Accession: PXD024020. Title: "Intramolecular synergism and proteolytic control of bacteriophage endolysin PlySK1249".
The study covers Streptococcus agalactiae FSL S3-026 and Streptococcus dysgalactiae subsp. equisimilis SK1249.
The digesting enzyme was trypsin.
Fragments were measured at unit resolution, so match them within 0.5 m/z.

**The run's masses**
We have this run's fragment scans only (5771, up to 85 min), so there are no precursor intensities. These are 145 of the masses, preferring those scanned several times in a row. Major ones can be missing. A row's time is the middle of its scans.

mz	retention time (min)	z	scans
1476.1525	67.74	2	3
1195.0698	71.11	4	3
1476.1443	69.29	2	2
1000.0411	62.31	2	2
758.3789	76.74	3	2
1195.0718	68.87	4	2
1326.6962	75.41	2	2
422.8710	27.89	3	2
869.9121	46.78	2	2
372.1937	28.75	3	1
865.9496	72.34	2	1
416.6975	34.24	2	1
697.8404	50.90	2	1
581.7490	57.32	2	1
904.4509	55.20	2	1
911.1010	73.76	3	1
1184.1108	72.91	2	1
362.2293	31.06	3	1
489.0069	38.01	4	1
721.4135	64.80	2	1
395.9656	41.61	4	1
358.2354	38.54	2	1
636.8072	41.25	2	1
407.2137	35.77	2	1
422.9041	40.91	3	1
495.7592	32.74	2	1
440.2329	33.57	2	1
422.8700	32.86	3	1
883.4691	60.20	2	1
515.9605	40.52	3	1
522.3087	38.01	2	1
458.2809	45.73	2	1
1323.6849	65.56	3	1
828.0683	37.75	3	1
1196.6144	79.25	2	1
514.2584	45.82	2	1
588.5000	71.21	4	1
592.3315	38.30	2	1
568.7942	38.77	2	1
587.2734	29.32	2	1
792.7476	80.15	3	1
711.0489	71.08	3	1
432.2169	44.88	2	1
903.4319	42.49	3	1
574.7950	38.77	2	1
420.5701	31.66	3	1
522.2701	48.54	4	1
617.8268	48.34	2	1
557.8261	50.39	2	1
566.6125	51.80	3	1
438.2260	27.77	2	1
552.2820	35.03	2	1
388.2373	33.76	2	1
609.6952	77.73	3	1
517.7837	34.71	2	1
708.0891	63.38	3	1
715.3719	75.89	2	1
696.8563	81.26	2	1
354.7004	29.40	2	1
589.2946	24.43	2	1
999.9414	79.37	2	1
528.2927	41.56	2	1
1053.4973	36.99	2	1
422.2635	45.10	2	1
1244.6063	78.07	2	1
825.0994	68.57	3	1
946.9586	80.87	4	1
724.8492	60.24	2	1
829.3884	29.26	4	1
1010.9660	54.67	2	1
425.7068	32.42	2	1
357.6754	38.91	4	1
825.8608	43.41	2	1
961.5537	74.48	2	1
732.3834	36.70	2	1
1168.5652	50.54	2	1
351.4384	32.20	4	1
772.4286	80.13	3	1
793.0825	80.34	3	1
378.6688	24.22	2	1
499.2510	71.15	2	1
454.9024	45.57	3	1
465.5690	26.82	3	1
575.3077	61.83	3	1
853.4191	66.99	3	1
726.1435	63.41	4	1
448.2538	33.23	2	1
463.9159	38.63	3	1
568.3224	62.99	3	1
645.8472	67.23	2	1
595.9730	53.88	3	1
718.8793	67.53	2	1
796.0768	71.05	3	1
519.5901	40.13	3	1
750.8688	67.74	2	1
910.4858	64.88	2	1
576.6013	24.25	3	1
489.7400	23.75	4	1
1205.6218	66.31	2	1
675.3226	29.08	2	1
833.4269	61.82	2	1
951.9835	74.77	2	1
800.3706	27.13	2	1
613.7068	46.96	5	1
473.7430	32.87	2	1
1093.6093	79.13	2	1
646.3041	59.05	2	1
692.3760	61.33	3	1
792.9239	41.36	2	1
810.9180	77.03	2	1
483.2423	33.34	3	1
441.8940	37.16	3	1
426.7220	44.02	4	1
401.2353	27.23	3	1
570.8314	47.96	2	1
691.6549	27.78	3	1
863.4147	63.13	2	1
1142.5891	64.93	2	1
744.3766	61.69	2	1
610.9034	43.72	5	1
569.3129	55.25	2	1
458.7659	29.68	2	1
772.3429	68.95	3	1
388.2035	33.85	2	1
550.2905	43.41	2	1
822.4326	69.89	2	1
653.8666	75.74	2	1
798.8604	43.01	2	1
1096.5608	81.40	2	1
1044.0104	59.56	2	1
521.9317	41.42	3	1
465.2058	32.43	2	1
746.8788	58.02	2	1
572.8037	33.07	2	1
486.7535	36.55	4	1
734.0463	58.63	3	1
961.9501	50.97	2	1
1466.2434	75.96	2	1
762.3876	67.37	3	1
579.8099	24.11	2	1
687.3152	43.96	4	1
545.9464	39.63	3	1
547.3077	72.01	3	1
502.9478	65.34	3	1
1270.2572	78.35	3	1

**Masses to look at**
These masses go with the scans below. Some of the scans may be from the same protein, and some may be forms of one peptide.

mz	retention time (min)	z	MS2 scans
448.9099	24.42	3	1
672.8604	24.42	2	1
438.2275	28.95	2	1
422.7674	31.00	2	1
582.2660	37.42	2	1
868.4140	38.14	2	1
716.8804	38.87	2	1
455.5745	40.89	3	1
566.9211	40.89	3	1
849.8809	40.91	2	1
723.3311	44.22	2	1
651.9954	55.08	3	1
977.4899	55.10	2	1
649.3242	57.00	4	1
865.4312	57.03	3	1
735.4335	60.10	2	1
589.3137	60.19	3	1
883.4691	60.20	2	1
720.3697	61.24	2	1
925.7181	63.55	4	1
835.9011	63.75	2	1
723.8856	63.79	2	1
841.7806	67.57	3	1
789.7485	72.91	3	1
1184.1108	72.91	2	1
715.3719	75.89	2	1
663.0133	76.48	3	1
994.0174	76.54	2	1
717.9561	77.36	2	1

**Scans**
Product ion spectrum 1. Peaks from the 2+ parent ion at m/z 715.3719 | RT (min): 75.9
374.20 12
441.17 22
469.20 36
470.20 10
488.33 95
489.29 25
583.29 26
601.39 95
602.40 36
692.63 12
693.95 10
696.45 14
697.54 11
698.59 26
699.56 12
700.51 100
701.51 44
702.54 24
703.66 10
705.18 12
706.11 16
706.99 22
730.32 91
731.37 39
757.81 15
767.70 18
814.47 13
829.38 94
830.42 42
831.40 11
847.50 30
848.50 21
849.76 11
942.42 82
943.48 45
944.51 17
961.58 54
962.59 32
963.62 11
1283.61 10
Peak assignments:
- 700.51: y6
- 601.39: y5
- 488.33: y4
- 829.38: b7
- 730.32: b6
- 942.42: b8
- 961.58: y8
- 943.48: b8 isotope
- 701.51: y6 isotope
- 830.42: b7 isotope
- 731.37: b6 isotope
- 469.20: b4
- 602.40: y5 isotope
- 962.59: y8 isotope
- 847.50: y7
- 583.29: b5
- 489.29: y4 isotope
- 441.17: a4
- 374.20: y3
- 1283.61: b11
- 470.20: b4 isotope
Possible peptides: {"(pyro)-QEDINFVINNLK": "99%"}
Source protein: Host cell surface-exposed lipoprotein (NCTC8181_02045, A0A7Z7P5R8)

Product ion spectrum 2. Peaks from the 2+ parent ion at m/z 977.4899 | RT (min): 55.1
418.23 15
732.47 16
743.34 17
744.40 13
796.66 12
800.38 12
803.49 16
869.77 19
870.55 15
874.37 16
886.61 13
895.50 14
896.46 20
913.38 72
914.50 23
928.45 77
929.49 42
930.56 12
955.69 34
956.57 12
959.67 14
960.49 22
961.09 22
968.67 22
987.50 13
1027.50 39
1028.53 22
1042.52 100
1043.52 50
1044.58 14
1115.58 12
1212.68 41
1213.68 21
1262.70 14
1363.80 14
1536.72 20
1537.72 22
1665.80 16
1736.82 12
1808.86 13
Peak assignments:
- 1537.72: b13 isotope
- 968.67: parent-H2O++
- 1536.72: b13
- 1665.80: b14
- 874.37: y8
- 803.49: y7
- 418.23: y4
- 1363.80: y12
- 1262.70: y11
- 987.50: y9
- 1115.58: y10
- 1736.82: b15
- 796.66: y14++
Possible peptides: {"TNFEVTFQLANRDEAAK": "99%"}
Source protein: Uncharacterized protein conserved in bacteria (NCTC8181_01998, A0A1D0CTY1)

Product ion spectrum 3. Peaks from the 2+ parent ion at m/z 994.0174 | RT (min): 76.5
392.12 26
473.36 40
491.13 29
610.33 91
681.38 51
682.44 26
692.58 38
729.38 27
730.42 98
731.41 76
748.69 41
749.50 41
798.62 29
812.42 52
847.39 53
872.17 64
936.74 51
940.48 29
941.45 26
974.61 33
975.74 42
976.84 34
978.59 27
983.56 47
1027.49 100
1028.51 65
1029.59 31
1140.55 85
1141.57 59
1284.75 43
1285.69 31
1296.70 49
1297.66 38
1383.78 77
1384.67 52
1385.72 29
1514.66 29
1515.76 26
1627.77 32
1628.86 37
Peak assignments:
- 1027.49: y9
- 730.42: b7-H2O
- 610.33: y5
- 1140.55: y10
- 1383.78: y13
- 1028.51: y9 isotope
- 872.17: y16++
- 1141.57: y10 isotope
- 847.39: b8
- 1384.67: y13 isotope
- 812.42: y7
- 936.74: y17++
- 681.38: y6
- 1296.70: y12
- 473.36: y4
- 692.58: y13++
- 1297.66: y12 isotope
- 1628.86: b15 isotope
- 1627.77: b15
- 798.62: y15++
- 491.13: b4
- 1514.66: b14
- 940.48: y8
- 392.12: b3
- 1515.76: b14 isotope
- 682.44: y6 isotope
Possible peptides: {"DEFVISGVISQMAHIQGR": "90%"}
Source protein: Uncharacterized protein conserved in bacteria (NCTC8181_01998, A0A1D0CTY1)

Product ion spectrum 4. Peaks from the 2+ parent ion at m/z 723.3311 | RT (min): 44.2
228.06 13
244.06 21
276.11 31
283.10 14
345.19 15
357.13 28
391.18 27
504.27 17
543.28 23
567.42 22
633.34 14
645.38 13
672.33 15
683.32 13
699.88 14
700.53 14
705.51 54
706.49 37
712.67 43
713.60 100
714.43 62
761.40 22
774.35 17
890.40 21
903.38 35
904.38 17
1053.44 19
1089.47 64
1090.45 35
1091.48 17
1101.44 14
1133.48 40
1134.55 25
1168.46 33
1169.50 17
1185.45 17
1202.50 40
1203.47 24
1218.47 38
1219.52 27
Peak assignments:
- 1089.47: y9
- 1202.50: b10
- 1218.47: y10
- 1090.45: y9 isotope
- 903.38: y8
- 357.13: b3
- 1219.52: y10 isotope
- 1203.47: b10 isotope
- 543.28: b4
- 244.06: y2
- 774.35: y7
- 904.38: y8 isotope
- 1185.45: b10-NH3
- 672.33: b5
- 345.19: y3
- 1101.44: b9
- 228.06: b2
- 645.38: y6
Possible peptides: {"NLEWEEENGTPK": "99%"}
Source protein: Uncharacterized protein conserved in bacteria (NCTC8181_01998, A0A1D0CTY1)

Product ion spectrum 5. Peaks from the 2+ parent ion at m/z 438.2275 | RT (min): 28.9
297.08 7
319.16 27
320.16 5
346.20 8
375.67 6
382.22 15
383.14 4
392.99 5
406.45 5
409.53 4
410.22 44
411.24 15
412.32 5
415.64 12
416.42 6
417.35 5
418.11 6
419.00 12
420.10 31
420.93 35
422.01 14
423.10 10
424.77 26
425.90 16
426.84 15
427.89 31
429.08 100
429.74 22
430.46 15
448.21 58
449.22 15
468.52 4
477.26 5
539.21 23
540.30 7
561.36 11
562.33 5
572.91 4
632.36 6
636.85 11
Peak assignments:
- 429.08: parent-H2O++
- 448.21: y4
- 410.22: b4-H2O
- 319.16: y3
- 539.21: b5-H2O
- 449.22: y4 isotope
- 411.24: b4-H2O isotope
- 561.36: y5
- 297.08: b3-H2O
- 632.36: y6
- 562.33: y5 isotope
Possible peptides: {"ENALETAK": "99%"}
Source protein: Host cell surface-exposed lipoprotein (NCTC8181_02045, A0A7Z7P5R8)

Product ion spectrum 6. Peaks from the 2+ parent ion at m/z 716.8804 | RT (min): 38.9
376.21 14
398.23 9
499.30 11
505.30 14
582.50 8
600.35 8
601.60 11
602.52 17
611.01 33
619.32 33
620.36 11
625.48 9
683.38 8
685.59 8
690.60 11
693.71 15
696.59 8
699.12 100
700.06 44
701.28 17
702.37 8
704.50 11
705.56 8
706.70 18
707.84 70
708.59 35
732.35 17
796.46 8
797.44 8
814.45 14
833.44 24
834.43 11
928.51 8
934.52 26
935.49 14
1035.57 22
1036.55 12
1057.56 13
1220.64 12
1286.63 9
Peak assignments:
- 707.84: parent-H2O++
- 611.01: y11++
- 619.32: y5
- 934.52: y8
- 833.44: y7
- 1035.57: y9
- 732.35: y6
- 814.45: b8
- 935.49: y8 isotope
- 376.21: y3
- 505.30: y4
- 1057.56: b10
- 1036.55: y9 isotope
- 1220.64: y11
- 499.30: b5
- 620.36: y5 isotope
- 834.43: y7 isotope
- 1286.63: b12
- 398.23: b4
- 683.38: b7-H2O
- 600.35: b6
- 582.50: b6-H2O
- 797.44: b8-NH3
- 928.51: b9
- 796.46: b8-H2O
Possible peptides: {"LVNATTTLNETQK": "90%"}
Source protein: Peptidase C39-like domain-containing protein (AX245_08925, A0A853P6N6)

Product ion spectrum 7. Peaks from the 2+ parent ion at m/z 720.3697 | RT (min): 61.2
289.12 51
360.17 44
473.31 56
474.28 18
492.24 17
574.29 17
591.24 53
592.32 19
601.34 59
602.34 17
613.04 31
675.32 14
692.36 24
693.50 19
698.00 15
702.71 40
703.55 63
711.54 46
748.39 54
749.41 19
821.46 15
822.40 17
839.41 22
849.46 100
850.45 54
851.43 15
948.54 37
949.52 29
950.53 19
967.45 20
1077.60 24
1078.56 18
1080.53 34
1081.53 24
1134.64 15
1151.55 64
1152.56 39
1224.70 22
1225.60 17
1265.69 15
Relative to scan 2, the neutral mass is about 514.24 Da lighter. Moved by the same mass: that scan's b14 to 1151.55 (b10 here), y7 to 289.12 (y2 here), y8 to 360.17 (y3 here), y9 to 473.31 (y4 here), y10 to 601.34 (y5 here).
Peak assignments:
- 849.46: y7
- 1151.55: b10
- 601.34: y5
- 473.31: y4
- 748.39: y6
- 850.45: y7 isotope
- 591.24: b5
- 289.12: y2
- 711.54: parent-H2O++
- 360.17: y3
- 1152.56: b10 isotope
- 948.54: y8
- 1080.53: b9
- 613.04: y10++
- 692.36: b6
- 1081.53: b9 isotope
- 1077.60: y9
- 1224.70: y10
- 839.41: b7
- 967.45: b8
- 749.41: y6 isotope
- 592.32: b5 isotope
- 1078.56: y9 isotope
- 1225.60: y10 isotope
- 492.24: b4
- 822.40: b7-NH3
- 574.29: b5-NH3
- 602.34: y5 isotope
- 1265.69: b11
- 1134.64: b10-NH3
- 821.46: b7-H2O
- 675.32: b6-NH3
Possible peptides: {"TNFEVTFQLANR": "99%"}
Source protein: Uncharacterized protein conserved in bacteria (NCTC8181_01998, A0A1D0CTY1)

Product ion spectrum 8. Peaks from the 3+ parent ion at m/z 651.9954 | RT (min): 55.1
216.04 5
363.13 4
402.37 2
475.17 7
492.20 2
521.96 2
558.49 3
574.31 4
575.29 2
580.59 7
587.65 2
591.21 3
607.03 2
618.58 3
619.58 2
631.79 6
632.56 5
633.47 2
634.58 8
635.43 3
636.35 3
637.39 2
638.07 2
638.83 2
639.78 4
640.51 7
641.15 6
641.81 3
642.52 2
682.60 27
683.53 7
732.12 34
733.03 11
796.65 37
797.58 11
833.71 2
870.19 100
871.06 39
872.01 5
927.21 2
Relative to scan 7, this peptide measures about 514.24 Da heavier. Recurring here: that scan's b4 and b5. Shifted by that mass, divided by the ion's charge: scan 7's y10++ to 870.19 (y15++ here).
Peak assignments:
- 870.19: y15++
- 796.65: y14++
- 732.12: y13++
- 682.60: y12++
- 631.79: y11++
- 216.04: b2
- 363.13: b3
- 591.21: b5
- 558.49: y10++
- 492.20: b4
- 927.21: y16++
Possible peptides: {"TNFEVTFQLANRDEAAK": "99%"}
Source protein: Uncharacterized protein conserved in bacteria (NCTC8181_01998, A0A1D0CTY1)

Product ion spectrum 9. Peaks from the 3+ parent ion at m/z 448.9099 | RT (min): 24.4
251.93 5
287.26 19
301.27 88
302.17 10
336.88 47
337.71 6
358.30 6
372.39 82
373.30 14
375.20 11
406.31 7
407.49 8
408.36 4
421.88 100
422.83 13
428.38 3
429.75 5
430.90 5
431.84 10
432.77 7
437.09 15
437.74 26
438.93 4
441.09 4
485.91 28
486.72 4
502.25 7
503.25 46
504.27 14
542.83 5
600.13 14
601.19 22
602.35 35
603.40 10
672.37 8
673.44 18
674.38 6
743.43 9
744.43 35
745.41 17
Peak assignments:
- 421.88: b9++
- 301.27: b6++
- 372.39: b8++
- 336.88: b7++
- 503.25: y4
- 744.43: y7
- 602.35: y5
- 485.91: b10++
- 601.19: b6
- 673.44: y6
- 745.41: y7 isotope
- 504.27: y4 isotope
- 375.20: y3
- 603.40: y5 isotope
- 743.43: b8
- 672.37: b7
- 502.25: b5
- 674.38: y6 isotope
- 542.83: b11++
Possible peptides: {"AGHHVVAAVQNNK": "99%"}
Source protein: Peptidase C39-like domain-containing protein (AX245_08925, A0A853P6N6)

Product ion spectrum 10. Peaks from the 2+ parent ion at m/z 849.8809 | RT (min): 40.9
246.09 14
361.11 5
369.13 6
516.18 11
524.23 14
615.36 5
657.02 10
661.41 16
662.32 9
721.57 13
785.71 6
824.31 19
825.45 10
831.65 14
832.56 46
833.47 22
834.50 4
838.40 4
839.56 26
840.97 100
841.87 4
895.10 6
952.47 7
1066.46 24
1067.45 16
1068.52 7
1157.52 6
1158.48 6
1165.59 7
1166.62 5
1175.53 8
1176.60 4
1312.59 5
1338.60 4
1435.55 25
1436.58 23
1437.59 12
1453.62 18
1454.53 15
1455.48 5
Peak assignments:
- 840.97: parent-H2O++
- 1435.55: b11-H2O
- 1066.46: y8
- 824.31: y6
- 1453.62: b11
- 661.41: y5
- 1067.45: y8 isotope
- 1454.53: b11 isotope
- 524.23: y4
- 246.09: y2
- 721.57: y11++
- 516.18: b4-H2O
- 657.02: y10++
- 825.45: y6 isotope
- 662.32: y5 isotope
- 1175.53: b9
- 1165.59: y9
- 952.47: y7
- 369.13: b3-H2O
- 1157.52: b9-H2O
- 1166.62: y9 isotope
- 1312.59: y10
- 615.36: b5-H2O
- 361.11: y3
- 1176.60: b9 isotope
- 1338.60: b10
Possible peptides: {"EQEFVNQYHYDAR": "99%"}
Source protein: Uncharacterized protein conserved in bacteria (NCTC8181_01998, A0A1D0CTY1)

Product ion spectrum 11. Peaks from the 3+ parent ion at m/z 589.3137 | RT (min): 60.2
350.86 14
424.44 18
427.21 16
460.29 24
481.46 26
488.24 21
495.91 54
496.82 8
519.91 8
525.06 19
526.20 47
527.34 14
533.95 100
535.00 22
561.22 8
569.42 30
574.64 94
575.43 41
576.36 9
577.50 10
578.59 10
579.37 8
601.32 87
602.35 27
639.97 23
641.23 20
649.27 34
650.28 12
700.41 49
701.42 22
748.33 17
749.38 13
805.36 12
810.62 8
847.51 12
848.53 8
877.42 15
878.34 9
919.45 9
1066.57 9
Against scan 1, the neutral mass is about 336.19 Da heavier. The peaks in common include scan 1's y4, y5, y6 and y7. Shifted by that mass: that scan's b4 to 805.36 (b6 here), b5 to 919.45 (b7 here), b6 to 1066.57 (b8 here).
Peak assignments:
- 533.95: b8++
- 601.32: y5
- 700.41: y6
- 602.35: y5 isotope
- 481.46: y8++
- 460.29: b7++
- 639.97: b10++
- 701.42: y6 isotope
- 488.24: y4
- 424.44: y7++
- 350.86: y6++
- 847.51: y7
- 805.36: b6
- 919.45: b7
- 1066.57: b8
- 848.53: y7 isotope
- 810.62: b13++
Possible peptides: {"YRQEDINFVINNLK": "99%"}
Source protein: Host cell surface-exposed lipoprotein (NCTC8181_02045, A0A7Z7P5R8)

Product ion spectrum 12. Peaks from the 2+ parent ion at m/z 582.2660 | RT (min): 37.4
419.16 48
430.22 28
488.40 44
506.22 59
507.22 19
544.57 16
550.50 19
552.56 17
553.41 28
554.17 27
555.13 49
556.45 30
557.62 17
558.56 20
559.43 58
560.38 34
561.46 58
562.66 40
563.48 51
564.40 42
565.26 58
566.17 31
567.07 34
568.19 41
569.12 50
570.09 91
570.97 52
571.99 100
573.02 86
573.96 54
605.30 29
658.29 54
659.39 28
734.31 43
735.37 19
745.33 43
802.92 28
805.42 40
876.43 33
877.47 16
Peak assignments:
- 506.22: y4
- 658.29: b7
- 419.16: y3
- 488.40: y9++
- 745.33: b8
- 734.31: y6
- 805.42: y7
- 876.43: y8
- 605.30: y5
- 659.39: b7 isotope
- 430.22: b5
- 507.22: y4 isotope
- 735.37: y6 isotope
- 877.47: y8 isotope
Possible peptides: {"GMVAAEVSDER": "90%"}
Source protein: Galactose-6-phosphate isomerase subunit LacA (lacA_2, A0AB38VME7)

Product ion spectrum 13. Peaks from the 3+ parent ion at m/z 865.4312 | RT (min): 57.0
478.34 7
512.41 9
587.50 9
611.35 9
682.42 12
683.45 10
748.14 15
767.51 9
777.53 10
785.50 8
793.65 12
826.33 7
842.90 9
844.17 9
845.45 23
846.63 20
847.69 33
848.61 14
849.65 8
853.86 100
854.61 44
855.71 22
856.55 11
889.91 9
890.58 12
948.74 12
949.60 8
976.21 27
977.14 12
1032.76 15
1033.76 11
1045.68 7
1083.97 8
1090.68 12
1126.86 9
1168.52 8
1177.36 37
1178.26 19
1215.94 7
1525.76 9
Peak assignments:
- 1177.36: y21++
- 976.21: y17++
- 845.45: y7
- 1032.76: y18++
- 1090.68: b20-H2O++
- 682.42: y6
- 512.41: y4
- 587.50: y10++
- 889.91: y15++
- 611.35: y5
- 1126.86: y20++
- 478.34: y8-H2O++
- 826.33: y14++
Possible peptides: {"QLTSTLGDKFTNDEAQYAVDHLK": "99%"}
Source protein: Host cell surface-exposed lipoprotein (NCTC8181_02045, A0A7Z7P5R8)

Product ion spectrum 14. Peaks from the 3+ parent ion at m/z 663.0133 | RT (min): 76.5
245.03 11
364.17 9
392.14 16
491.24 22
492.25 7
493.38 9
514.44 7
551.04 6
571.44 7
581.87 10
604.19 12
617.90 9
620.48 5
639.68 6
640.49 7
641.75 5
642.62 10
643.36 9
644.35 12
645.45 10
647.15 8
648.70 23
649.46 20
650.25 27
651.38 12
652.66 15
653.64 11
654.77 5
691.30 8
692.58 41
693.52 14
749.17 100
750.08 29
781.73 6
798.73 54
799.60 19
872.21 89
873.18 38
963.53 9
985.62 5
The same neutral mass as scan 3, in a different charge state and at about the same time. Shared peaks include scan 3's b3, b4, y13++, y15++ and y16++.
Peak assignments:
- 749.17: y14++
- 872.21: y16++
- 798.73: y15++
- 692.58: y13++
- 648.70: y12++
- 491.24: b4
- 392.14: b3
- 604.19: b5
- 245.03: b2
- 581.87: y16+++
- 364.17: a3
- 691.30: b6
- 492.25: b4 isotope
- 514.44: y9++
- 620.48: y11++
Possible peptides: {"DEFVISGVISQMAHIQGR": "90%"}
Source protein: Uncharacterized protein conserved in bacteria (NCTC8181_01998, A0A1D0CTY1)

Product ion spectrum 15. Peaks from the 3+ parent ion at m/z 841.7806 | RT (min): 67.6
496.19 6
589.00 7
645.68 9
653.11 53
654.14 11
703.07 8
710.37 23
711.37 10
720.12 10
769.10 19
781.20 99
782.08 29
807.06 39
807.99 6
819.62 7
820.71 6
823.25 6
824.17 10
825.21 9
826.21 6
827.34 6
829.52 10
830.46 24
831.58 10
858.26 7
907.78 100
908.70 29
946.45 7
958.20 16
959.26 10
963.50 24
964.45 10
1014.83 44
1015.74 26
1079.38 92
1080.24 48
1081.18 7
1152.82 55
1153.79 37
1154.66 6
Peak assignments:
- 907.78: b16++
- 781.20: b13++
- 1079.38: b19++
- 1152.82: b20++
- 1014.83: b18++
- 807.06: b21+++
- 963.50: y9
- 710.37: y6
- 769.10: b20+++
- 958.20: b17++
- 711.37: y6 isotope
- 964.45: y9 isotope
- 829.52: b14++
- 720.12: b19+++
- 645.68: b11++
- 703.07: b12++
- 946.45: y9-NH3
- 858.26: b15++
- 589.00: b10++
- 496.19: y4
Possible peptides: {"RLTYEVTEIALDRPGVTLEFNS": "99%"}
Source protein: Uncharacterized protein conserved in bacteria (NCTC8181_01998, A0A1D0CTY1)

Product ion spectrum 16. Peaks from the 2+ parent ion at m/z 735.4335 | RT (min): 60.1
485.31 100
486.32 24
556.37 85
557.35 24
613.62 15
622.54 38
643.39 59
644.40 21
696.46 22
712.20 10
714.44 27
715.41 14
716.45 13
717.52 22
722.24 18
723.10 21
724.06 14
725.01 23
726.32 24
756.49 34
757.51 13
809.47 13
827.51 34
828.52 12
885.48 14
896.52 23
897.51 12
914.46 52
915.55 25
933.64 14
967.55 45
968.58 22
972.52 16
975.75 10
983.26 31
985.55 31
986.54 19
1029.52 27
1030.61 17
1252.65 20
Peak assignments:
- 485.31: y5
- 556.37: y6
- 643.39: y7
- 914.46: b9
- 967.55: b10-H2O
- 622.54: y13++
- 827.51: b8
- 756.49: y8
- 985.55: b10
- 714.44: b7
- 1029.52: y11
- 915.55: b9 isotope
- 726.32: parent-H2O++
- 486.32: y5 isotope
- 896.52: b9-H2O
- 696.46: b7-H2O
- 968.58: b10-H2O isotope
- 644.40: y7 isotope
- 1252.65: b13
- 986.54: b10 isotope
- 1030.61: y11 isotope
- 972.52: y10
- 715.41: b7 isotope
- 885.48: y9
- 809.47: b8-H2O
- 757.51: y8 isotope
- 897.51: b9-H2O isotope
- 828.52: b8 isotope
Possible peptides: {"IITLGSEISAPGIAK": "99%"}
Source protein: Galactose-6-phosphate isomerase subunit LacA (lacA_2, A0AB38VME7)

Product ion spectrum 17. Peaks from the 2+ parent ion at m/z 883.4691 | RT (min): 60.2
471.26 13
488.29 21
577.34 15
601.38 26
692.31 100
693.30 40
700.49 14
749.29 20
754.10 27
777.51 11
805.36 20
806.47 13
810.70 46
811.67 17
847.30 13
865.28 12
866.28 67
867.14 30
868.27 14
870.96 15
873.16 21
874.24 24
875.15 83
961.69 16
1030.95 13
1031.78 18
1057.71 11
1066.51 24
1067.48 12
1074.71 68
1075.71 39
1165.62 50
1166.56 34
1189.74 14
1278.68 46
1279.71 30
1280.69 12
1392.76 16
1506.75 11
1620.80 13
The same neutral mass as scan 11, in a different charge state and at about the same time. Recurring here: that scan's b6, b8, b13++, y4, y5 and y6.
Peak assignments:
- 692.31: b5
- 1074.71: y9
- 1165.62: b9
- 810.70: b13++
- 1278.68: b10
- 693.30: b5 isotope
- 1075.71: y9 isotope
- 1166.56: b9 isotope
- 1279.71: b10 isotope
- 754.10: b12++
- 601.38: y5
- 1066.51: b8
- 488.29: y4
- 805.36: b6
- 961.69: y8
- 1392.76: b11
- 577.34: b4
- 1189.74: y10
- 700.49: y6
- 806.47: b6 isotope
- 471.26: y4-NH3
- 1067.48: b8 isotope
- 1506.75: b12
- 1057.71: y9-NH3
- 777.51: a6
Possible peptides: {"YRQEDINFVINNLK": "99%"}
Source protein: Host cell surface-exposed lipoprotein (NCTC8181_02045, A0A7Z7P5R8)

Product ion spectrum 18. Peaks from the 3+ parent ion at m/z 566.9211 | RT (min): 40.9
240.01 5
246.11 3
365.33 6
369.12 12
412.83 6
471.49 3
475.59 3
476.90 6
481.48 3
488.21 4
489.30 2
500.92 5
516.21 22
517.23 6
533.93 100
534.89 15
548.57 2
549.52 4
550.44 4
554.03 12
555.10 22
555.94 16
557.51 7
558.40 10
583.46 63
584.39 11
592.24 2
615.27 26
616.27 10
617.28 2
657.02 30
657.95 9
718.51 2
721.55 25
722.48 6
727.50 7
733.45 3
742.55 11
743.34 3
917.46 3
The same neutral mass as scan 10, in a different charge state and at about the same time. The peaks in common include scan 10's y2, y10++ and y11++.
Peak assignments:
- 533.93: y8++
- 583.46: y9++
- 657.02: y10++
- 615.27: b5-H2O
- 721.55: y11++
- 516.21: b4-H2O
- 369.12: b3-H2O
- 727.50: b11++
- 476.90: y7++
- 412.83: y6++
- 365.33: b6-H2O++
- 240.01: b2-H2O
- 246.11: y2
Possible peptides: {"EQEFVNQYHYDAR": "99%"}
Source protein: Uncharacterized protein conserved in bacteria (NCTC8181_01998, A0A1D0CTY1)

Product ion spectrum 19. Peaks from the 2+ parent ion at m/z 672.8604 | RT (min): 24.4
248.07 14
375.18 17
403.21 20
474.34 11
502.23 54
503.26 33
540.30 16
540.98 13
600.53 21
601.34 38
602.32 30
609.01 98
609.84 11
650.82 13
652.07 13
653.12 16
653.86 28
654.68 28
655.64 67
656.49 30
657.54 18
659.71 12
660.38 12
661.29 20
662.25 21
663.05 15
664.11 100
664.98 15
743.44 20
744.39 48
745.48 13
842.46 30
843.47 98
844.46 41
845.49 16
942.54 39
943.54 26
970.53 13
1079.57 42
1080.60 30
Same neutral mass as scan 9, at another charge and at about the same time. The peaks in common include scan 9's b5, b6, b8, y3, y4, y5 and y7.
Peak assignments:
- 664.11: parent-H2O++
- 609.01: y11++
- 843.47: y8
- 502.23: b5
- 744.39: y7
- 1079.57: y10
- 844.46: y8 isotope
- 942.54: y9
- 601.34: b6
- 503.26: y4
- 1080.60: y10 isotope
- 602.32: y5
- 842.46: b9
- 943.54: y9 isotope
- 743.44: b8
- 403.21: b4
- 375.18: y3
- 540.30: y10++
- 248.07: b3-H2O
- 745.48: y7 isotope
- 970.53: b10
- 474.34: a5
Possible peptides: {"AGHHVVAAVQNNK": "99%"}
Source protein: Peptidase C39-like domain-containing protein (AX245_08925, A0A853P6N6)

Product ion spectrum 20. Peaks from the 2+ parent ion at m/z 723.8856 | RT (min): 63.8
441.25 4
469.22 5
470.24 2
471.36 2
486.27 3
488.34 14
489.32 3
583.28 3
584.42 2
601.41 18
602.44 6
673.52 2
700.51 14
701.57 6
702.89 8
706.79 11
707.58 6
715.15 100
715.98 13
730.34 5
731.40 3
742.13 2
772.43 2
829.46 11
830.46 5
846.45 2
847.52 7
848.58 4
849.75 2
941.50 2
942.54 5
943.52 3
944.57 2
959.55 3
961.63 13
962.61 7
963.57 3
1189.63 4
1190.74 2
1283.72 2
Compared with scan 1, this peptide measures about 17.03 Da heavier. Recurring here: that scan's y4, y5, y6, y7 and y8. Moved by the same mass: that scan's b4 to 486.27, b7 to 846.45, b8 to 959.55.
Peak assignments:
- 715.15: parent-H2O++
- 601.41: y5
- 488.34: y4
- 700.51: y6
- 961.63: y8
- 829.46: b7-NH3
- 847.52: y7
- 962.61: y8 isotope
- 701.57: y6 isotope
- 602.44: y5 isotope
- 942.54: b8-NH3
- 730.34: b6-NH3
- 469.22: b4-NH3
- 848.58: y7 isotope
- 1189.63: y10
- 489.32: y4 isotope
- 583.28: b5-NH3
- 943.52: b8-NH3 isotope
- 731.40: b6-NH3 isotope
- 959.55: b8
- 486.27: b4
- 846.45: b7
- 1190.74: y10 isotope
- 941.50: b8-H2O
Possible peptides: {"QEDINFVINNLK": "99%"}
Source protein: Host cell surface-exposed lipoprotein (NCTC8181_02045, A0A7Z7P5R8)

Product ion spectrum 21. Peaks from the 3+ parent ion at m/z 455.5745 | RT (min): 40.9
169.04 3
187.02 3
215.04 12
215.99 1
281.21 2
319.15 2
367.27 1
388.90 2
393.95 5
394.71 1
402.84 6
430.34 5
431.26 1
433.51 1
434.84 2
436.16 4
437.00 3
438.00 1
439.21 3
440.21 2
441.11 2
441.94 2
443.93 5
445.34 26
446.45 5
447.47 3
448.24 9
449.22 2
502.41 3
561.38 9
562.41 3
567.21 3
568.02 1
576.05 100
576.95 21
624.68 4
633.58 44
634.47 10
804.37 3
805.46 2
Peak assignments:
- 576.05: y10++
- 633.58: y11++
- 215.04: b2
- 448.24: y4
- 561.38: y5
- 402.84: b7++
- 502.41: y9++
- 187.02: a2
- 804.37: b7
- 562.41: y5 isotope
- 281.21: y5++
- 449.22: y4 isotope
- 805.46: b7 isotope
Possible peptides: {"VDFKENALETAK": "99%"}
Source protein: Host cell surface-exposed lipoprotein (NCTC8181_02045, A0A7Z7P5R8)

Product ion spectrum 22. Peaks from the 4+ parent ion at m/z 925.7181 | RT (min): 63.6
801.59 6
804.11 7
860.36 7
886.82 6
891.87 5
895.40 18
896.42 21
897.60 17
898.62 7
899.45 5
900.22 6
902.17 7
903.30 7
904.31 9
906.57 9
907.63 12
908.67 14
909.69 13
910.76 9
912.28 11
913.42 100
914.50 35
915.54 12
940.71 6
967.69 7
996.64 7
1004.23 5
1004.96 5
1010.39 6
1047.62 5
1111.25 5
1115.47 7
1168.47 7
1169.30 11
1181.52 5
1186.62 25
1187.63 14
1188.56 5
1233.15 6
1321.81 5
Peak assignments: none
Possible peptides: not identified

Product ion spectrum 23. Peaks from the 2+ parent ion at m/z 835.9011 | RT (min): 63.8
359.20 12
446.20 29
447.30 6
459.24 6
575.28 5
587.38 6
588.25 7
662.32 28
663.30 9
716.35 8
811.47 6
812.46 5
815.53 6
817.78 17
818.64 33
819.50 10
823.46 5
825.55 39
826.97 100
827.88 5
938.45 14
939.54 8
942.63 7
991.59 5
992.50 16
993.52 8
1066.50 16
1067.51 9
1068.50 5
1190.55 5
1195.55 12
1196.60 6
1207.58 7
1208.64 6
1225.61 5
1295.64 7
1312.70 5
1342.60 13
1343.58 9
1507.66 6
Peak assignments:
- 826.97: parent-H2O++
- 825.55: y7
- 446.20: y4
- 662.32: y6
- 992.50: b8-NH3
- 1066.50: y9
- 938.45: y8
- 1342.60: y11
- 359.20: y3
- 1195.55: y10
- 663.30: y6 isotope
- 1343.58: y11 isotope
- 1067.51: y9 isotope
- 939.54: y8 isotope
- 993.52: b8-NH3 isotope
- 716.35: b6-NH3
- 588.25: b5-NH3
- 1207.58: b10-H2O
- 1295.64: b11-NH3
- 587.38: b5-H2O
- 1196.60: y10 isotope
- 459.24: b4-NH3
- 447.30: y4 isotope
- 1507.66: b13-NH3
- 1225.61: b10
- 991.59: b8-H2O
- 575.28: y5
- 1312.70: b11
Possible peptides: {"QSIFEQLYSESPDK": "99%"}
Source protein: Host cell surface-exposed lipoprotein (NCTC8181_02045, A0A7Z7P5R8)

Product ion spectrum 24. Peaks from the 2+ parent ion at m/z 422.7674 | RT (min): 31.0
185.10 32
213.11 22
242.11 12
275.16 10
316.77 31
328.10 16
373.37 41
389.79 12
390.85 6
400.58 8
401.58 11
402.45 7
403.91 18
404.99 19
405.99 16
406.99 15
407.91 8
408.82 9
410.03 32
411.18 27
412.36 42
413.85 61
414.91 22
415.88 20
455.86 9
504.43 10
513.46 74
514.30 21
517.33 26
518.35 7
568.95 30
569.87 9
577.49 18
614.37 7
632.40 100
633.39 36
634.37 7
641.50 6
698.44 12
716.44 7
Peak assignments:
- 632.40: y6
- 413.85: parent-H2O++
- 373.37: y7++
- 633.39: y6 isotope
- 185.10: a2
- 316.77: y6++
- 213.11: b2
- 698.44: b7
- 275.16: y2
- 614.37: y6-H2O
Possible peptides: {"VLSNGVKK": "75%", "VLNTAKAK": "5%"}
Different peptides fit this precursor.
Source protein: IS30 family transposase (NCTC8184_00097, A0A380IKM5), if the peptide is right

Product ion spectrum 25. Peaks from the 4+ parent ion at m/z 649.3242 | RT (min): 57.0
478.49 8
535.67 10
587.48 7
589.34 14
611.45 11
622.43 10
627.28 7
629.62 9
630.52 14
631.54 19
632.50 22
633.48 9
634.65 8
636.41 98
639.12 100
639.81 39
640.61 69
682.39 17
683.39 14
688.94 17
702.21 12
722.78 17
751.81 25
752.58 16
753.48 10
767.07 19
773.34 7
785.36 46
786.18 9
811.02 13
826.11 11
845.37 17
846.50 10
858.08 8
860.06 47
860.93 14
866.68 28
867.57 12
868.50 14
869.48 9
Same neutral mass as scan 13, at another charge and at about the same time. The peaks in common include scan 13's y5, y6, y7, y10++ and y14++.
Peak assignments:
- 785.36: y21+++
- 845.37: y7
- 682.39: y6
- 611.45: y5
- 826.11: y14++
- 846.50: y7 isotope
- 627.28: b6-NH3
- 587.48: y10++
Possible peptides: {"QLTSTLGDKFTNDEAQYAVDHLK": "99%"}
Source protein: Host cell surface-exposed lipoprotein (NCTC8181_02045, A0A7Z7P5R8)

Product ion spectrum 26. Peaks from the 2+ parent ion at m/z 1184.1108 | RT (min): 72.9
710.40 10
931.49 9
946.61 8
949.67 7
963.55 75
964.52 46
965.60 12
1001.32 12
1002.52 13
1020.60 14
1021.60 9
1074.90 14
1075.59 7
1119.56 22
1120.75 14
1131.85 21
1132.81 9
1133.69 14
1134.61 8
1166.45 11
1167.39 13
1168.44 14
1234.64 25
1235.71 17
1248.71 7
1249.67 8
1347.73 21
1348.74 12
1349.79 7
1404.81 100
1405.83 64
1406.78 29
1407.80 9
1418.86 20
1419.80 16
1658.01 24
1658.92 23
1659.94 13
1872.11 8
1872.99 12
Relative to scan 15, the neutral mass is about 156.11 Da lighter. Recurring here: that scan's y6 and y9. Shifted by that mass, divided by the ion's charge: scan 15's b19++ to 1001.32 (b18++ here), b20++ to 1074.90 (b19++ here).
Peak assignments:
- 1404.81: b12
- 963.55: y9
- 1405.83: b12 isotope
- 964.52: y9 isotope
- 1234.64: y11
- 1658.01: b15
- 1658.92: b15 isotope
- 1119.56: y10
- 1347.73: y12
- 1131.85: b20++
- 1418.86: y13
- 1235.71: y11 isotope
- 1419.80: y13 isotope
- 1120.75: y10 isotope
- 1020.60: b9
- 1133.69: b10
- 1074.90: b19++
- 1002.52: b9-H2O
- 1348.74: y12 isotope
- 1001.32: b18++
- 710.40: y6
- 931.49: b8-H2O
- 1021.60: b9 isotope
- 1134.61: b10 isotope
- 1872.11: b17
- 946.61: y9-NH3
- 949.67: b8
- 1248.71: b11
Possible peptides: {"LTYEVTEIALDRPGVTLEFNS": "99%"}
Source protein: Uncharacterized protein conserved in bacteria (NCTC8181_01998, A0A1D0CTY1)

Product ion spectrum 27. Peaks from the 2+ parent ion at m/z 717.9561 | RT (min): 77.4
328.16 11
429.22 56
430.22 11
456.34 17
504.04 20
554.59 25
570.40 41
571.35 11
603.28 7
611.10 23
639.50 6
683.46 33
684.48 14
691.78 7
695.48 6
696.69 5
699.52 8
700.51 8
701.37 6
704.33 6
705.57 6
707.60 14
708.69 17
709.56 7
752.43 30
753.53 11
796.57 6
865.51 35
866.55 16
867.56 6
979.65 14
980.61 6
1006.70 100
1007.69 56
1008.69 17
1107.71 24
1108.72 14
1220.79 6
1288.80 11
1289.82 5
Peak assignments:
- 1006.70: y9
- 1007.69: y9 isotope
- 429.22: b4
- 570.40: y5
- 865.51: b8
- 683.46: y6
- 752.43: b7
- 554.59: y10++
- 1107.71: y10
- 611.10: y11++
- 504.04: y9++
- 456.34: y4
- 866.55: b8 isotope
- 1108.72: y10 isotope
- 684.48: y6 isotope
- 979.65: b9
- 328.16: b3
- 753.53: b7 isotope
- 430.22: b4 isotope
- 571.35: y5 isotope
- 1288.80: b12
- 796.57: y7
- 980.61: b9 isotope
- 639.50: b6
- 1220.79: y11
- 1289.82: b12 isotope
Possible peptides: {"DVITPLILNPVLK": "90%"}
Source protein: Large-conductance mechanosensitive channel (mscL, R4Z9N9)

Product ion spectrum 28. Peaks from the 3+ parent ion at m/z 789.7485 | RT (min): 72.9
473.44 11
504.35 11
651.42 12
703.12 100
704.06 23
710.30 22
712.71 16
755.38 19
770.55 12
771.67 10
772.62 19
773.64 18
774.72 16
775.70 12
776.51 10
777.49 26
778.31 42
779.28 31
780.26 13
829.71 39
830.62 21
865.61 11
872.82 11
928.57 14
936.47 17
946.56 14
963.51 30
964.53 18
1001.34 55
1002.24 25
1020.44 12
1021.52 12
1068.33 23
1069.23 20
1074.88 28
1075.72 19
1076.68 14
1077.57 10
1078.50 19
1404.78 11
The same neutral mass as scan 26, in a different charge state and at about the same time. Shared peaks include scan 26's b9, b12, b18++, b19++, y6 and y9.
Peak assignments:
- 703.12: b12++
- 1001.34: b18++
- 829.71: b15++
- 963.51: y9
- 1074.88: b19++
- 710.30: y6
- 964.53: y9 isotope
- 936.47: b17++
- 1020.44: b9
- 1404.78: b12
Possible peptides: {"LTYEVTEIALDRPGVTLEFNS": "90%"}
Source protein: Uncharacterized protein conserved in bacteria (NCTC8181_01998, A0A1D0CTY1)

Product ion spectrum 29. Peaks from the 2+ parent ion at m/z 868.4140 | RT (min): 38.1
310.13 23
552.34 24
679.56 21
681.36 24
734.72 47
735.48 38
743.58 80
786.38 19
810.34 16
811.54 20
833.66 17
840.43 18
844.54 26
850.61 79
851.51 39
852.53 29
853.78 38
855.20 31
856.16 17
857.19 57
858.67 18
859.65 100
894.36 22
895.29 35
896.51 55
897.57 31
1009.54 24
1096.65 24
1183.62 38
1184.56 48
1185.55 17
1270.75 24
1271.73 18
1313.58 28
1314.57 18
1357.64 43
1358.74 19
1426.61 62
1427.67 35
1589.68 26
Peak assignments:
- 859.65: parent-H2O++
- 743.58: y13++
- 1426.61: b13
- 896.51: y7
- 1184.56: b11
- 1357.64: y12
- 1183.62: y10
- 1427.67: b13 isotope
- 897.57: y7 isotope
- 1313.58: b12
- 1589.68: b14
- 1096.65: y9
- 552.34: y4
- 1009.54: y8
- 681.36: y5
- 1270.75: y11
- 310.13: y2
- 679.56: y12++
- 1358.74: y12 isotope
- 786.38: b14-H2O++
- 1314.57: b12 isotope
- 840.43: b8
- 1271.73: y11 isotope
- 1185.55: b11 isotope
Possible peptides: {"SYQSSSSLSKEEIYK": "90%"}
Source protein: Host cell surface-exposed lipoprotein (NCTC8181_02045, A0A7Z7P5R8)

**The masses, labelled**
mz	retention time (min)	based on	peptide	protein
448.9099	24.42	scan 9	AGHHVVAAVQNNK	Peptidase C39-like domain-containing protein (A0A853P6N6)
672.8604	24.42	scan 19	AGHHVVAAVQNNK	Peptidase C39-like domain-containing protein (A0A853P6N6)
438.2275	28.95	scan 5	ENALETAK	Host cell surface-exposed lipoprotein (A0A7Z7P5R8)
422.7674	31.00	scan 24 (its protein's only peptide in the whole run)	VLSNGVKK (uncertain)	IS30 family transposase (A0A380IKM5), if the peptide is right (rests on one peptide)
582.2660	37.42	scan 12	GMVAAEVSDER	Galactose-6-phosphate isomerase subunit LacA (A0AB38VME7)
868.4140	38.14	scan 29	SYQSSSSLSKEEIYK	Host cell surface-exposed lipoprotein (A0A7Z7P5R8)
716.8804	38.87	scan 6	LVNATTTLNETQK	Peptidase C39-like domain-containing protein (A0A853P6N6)
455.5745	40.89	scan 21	VDFKENALETAK	Host cell surface-exposed lipoprotein (A0A7Z7P5R8)
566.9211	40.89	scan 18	EQEFVNQYHYDAR	Uncharacterized protein conserved in bacteria (A0A1D0CTY1)
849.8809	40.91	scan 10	EQEFVNQYHYDAR	Uncharacterized protein conserved in bacteria (A0A1D0CTY1)
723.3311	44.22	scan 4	NLEWEEENGTPK	Uncharacterized protein conserved in bacteria (A0A1D0CTY1)
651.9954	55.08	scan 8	TNFEVTFQLANRDEAAK	Uncharacterized protein conserved in bacteria (A0A1D0CTY1)
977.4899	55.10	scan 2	TNFEVTFQLANRDEAAK	Uncharacterized protein conserved in bacteria (A0A1D0CTY1)
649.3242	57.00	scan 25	QLTSTLGDKFTNDEAQYAVDHLK	Host cell surface-exposed lipoprotein (A0A7Z7P5R8)
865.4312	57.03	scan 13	QLTSTLGDKFTNDEAQYAVDHLK	Host cell surface-exposed lipoprotein (A0A7Z7P5R8)
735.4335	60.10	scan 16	IITLGSEISAPGIAK	Galactose-6-phosphate isomerase subunit LacA (A0AB38VME7)
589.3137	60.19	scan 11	YRQEDINFVINNLK	Host cell surface-exposed lipoprotein (A0A7Z7P5R8)
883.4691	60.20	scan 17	YRQEDINFVINNLK	Host cell surface-exposed lipoprotein (A0A7Z7P5R8)
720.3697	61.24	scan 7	TNFEVTFQLANR	Uncharacterized protein conserved in bacteria (A0A1D0CTY1)
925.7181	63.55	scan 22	unknown	-
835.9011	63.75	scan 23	QSIFEQLYSESPDK	Host cell surface-exposed lipoprotein (A0A7Z7P5R8)
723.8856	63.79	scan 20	QEDINFVINNLK	Host cell surface-exposed lipoprotein (A0A7Z7P5R8)
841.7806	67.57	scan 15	RLTYEVTEIALDRPGVTLEFNS	Uncharacterized protein conserved in bacteria (A0A1D0CTY1)
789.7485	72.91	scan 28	LTYEVTEIALDRPGVTLEFNS	Uncharacterized protein conserved in bacteria (A0A1D0CTY1)
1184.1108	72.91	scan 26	LTYEVTEIALDRPGVTLEFNS	Uncharacterized protein conserved in bacteria (A0A1D0CTY1)
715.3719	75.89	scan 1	(pyro)-QEDINFVINNLK	Host cell surface-exposed lipoprotein (A0A7Z7P5R8)
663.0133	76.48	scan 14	DEFVISGVISQMAHIQGR	Uncharacterized protein conserved in bacteria (A0A1D0CTY1)
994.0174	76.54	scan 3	DEFVISGVISQMAHIQGR	Uncharacterized protein conserved in bacteria (A0A1D0CTY1)
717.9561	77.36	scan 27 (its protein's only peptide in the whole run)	DVITPLILNPVLK	mscL (rests on one peptide)

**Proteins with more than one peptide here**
- Scans 1, 5, 11, 13, 17, 20, 21, 23, 25 and 29: 7 peptides of Host cell surface-exposed lipoprotein (NCTC8181_02045, A0A7Z7P5R8). These scans cover residues 79-92, 115-128 and 149-198 of its 198 residues.
- Scans 2, 3, 4, 7, 8, 10, 14, 15, 18, 26 and 28: 7 peptides of Uncharacterized protein conserved in bacteria (NCTC8181_01998, A0A1D0CTY1). These scans cover residues 6-47, 62-79 and 105-126 of its 126 residues.
- Scans 6, 9 and 19: 2 peptides of Peptidase C39-like domain-containing protein (AX245_08925, A0A853P6N6). These scans cover residues 86-98 and 357-369 of its 512 residues.
- Scans 12 and 16: 2 peptides of Galactose-6-phosphate isomerase subunit LacA (lacA_2, A0AB38VME7). These scans cover residues 78-88 and 101-115 of its 142 residues.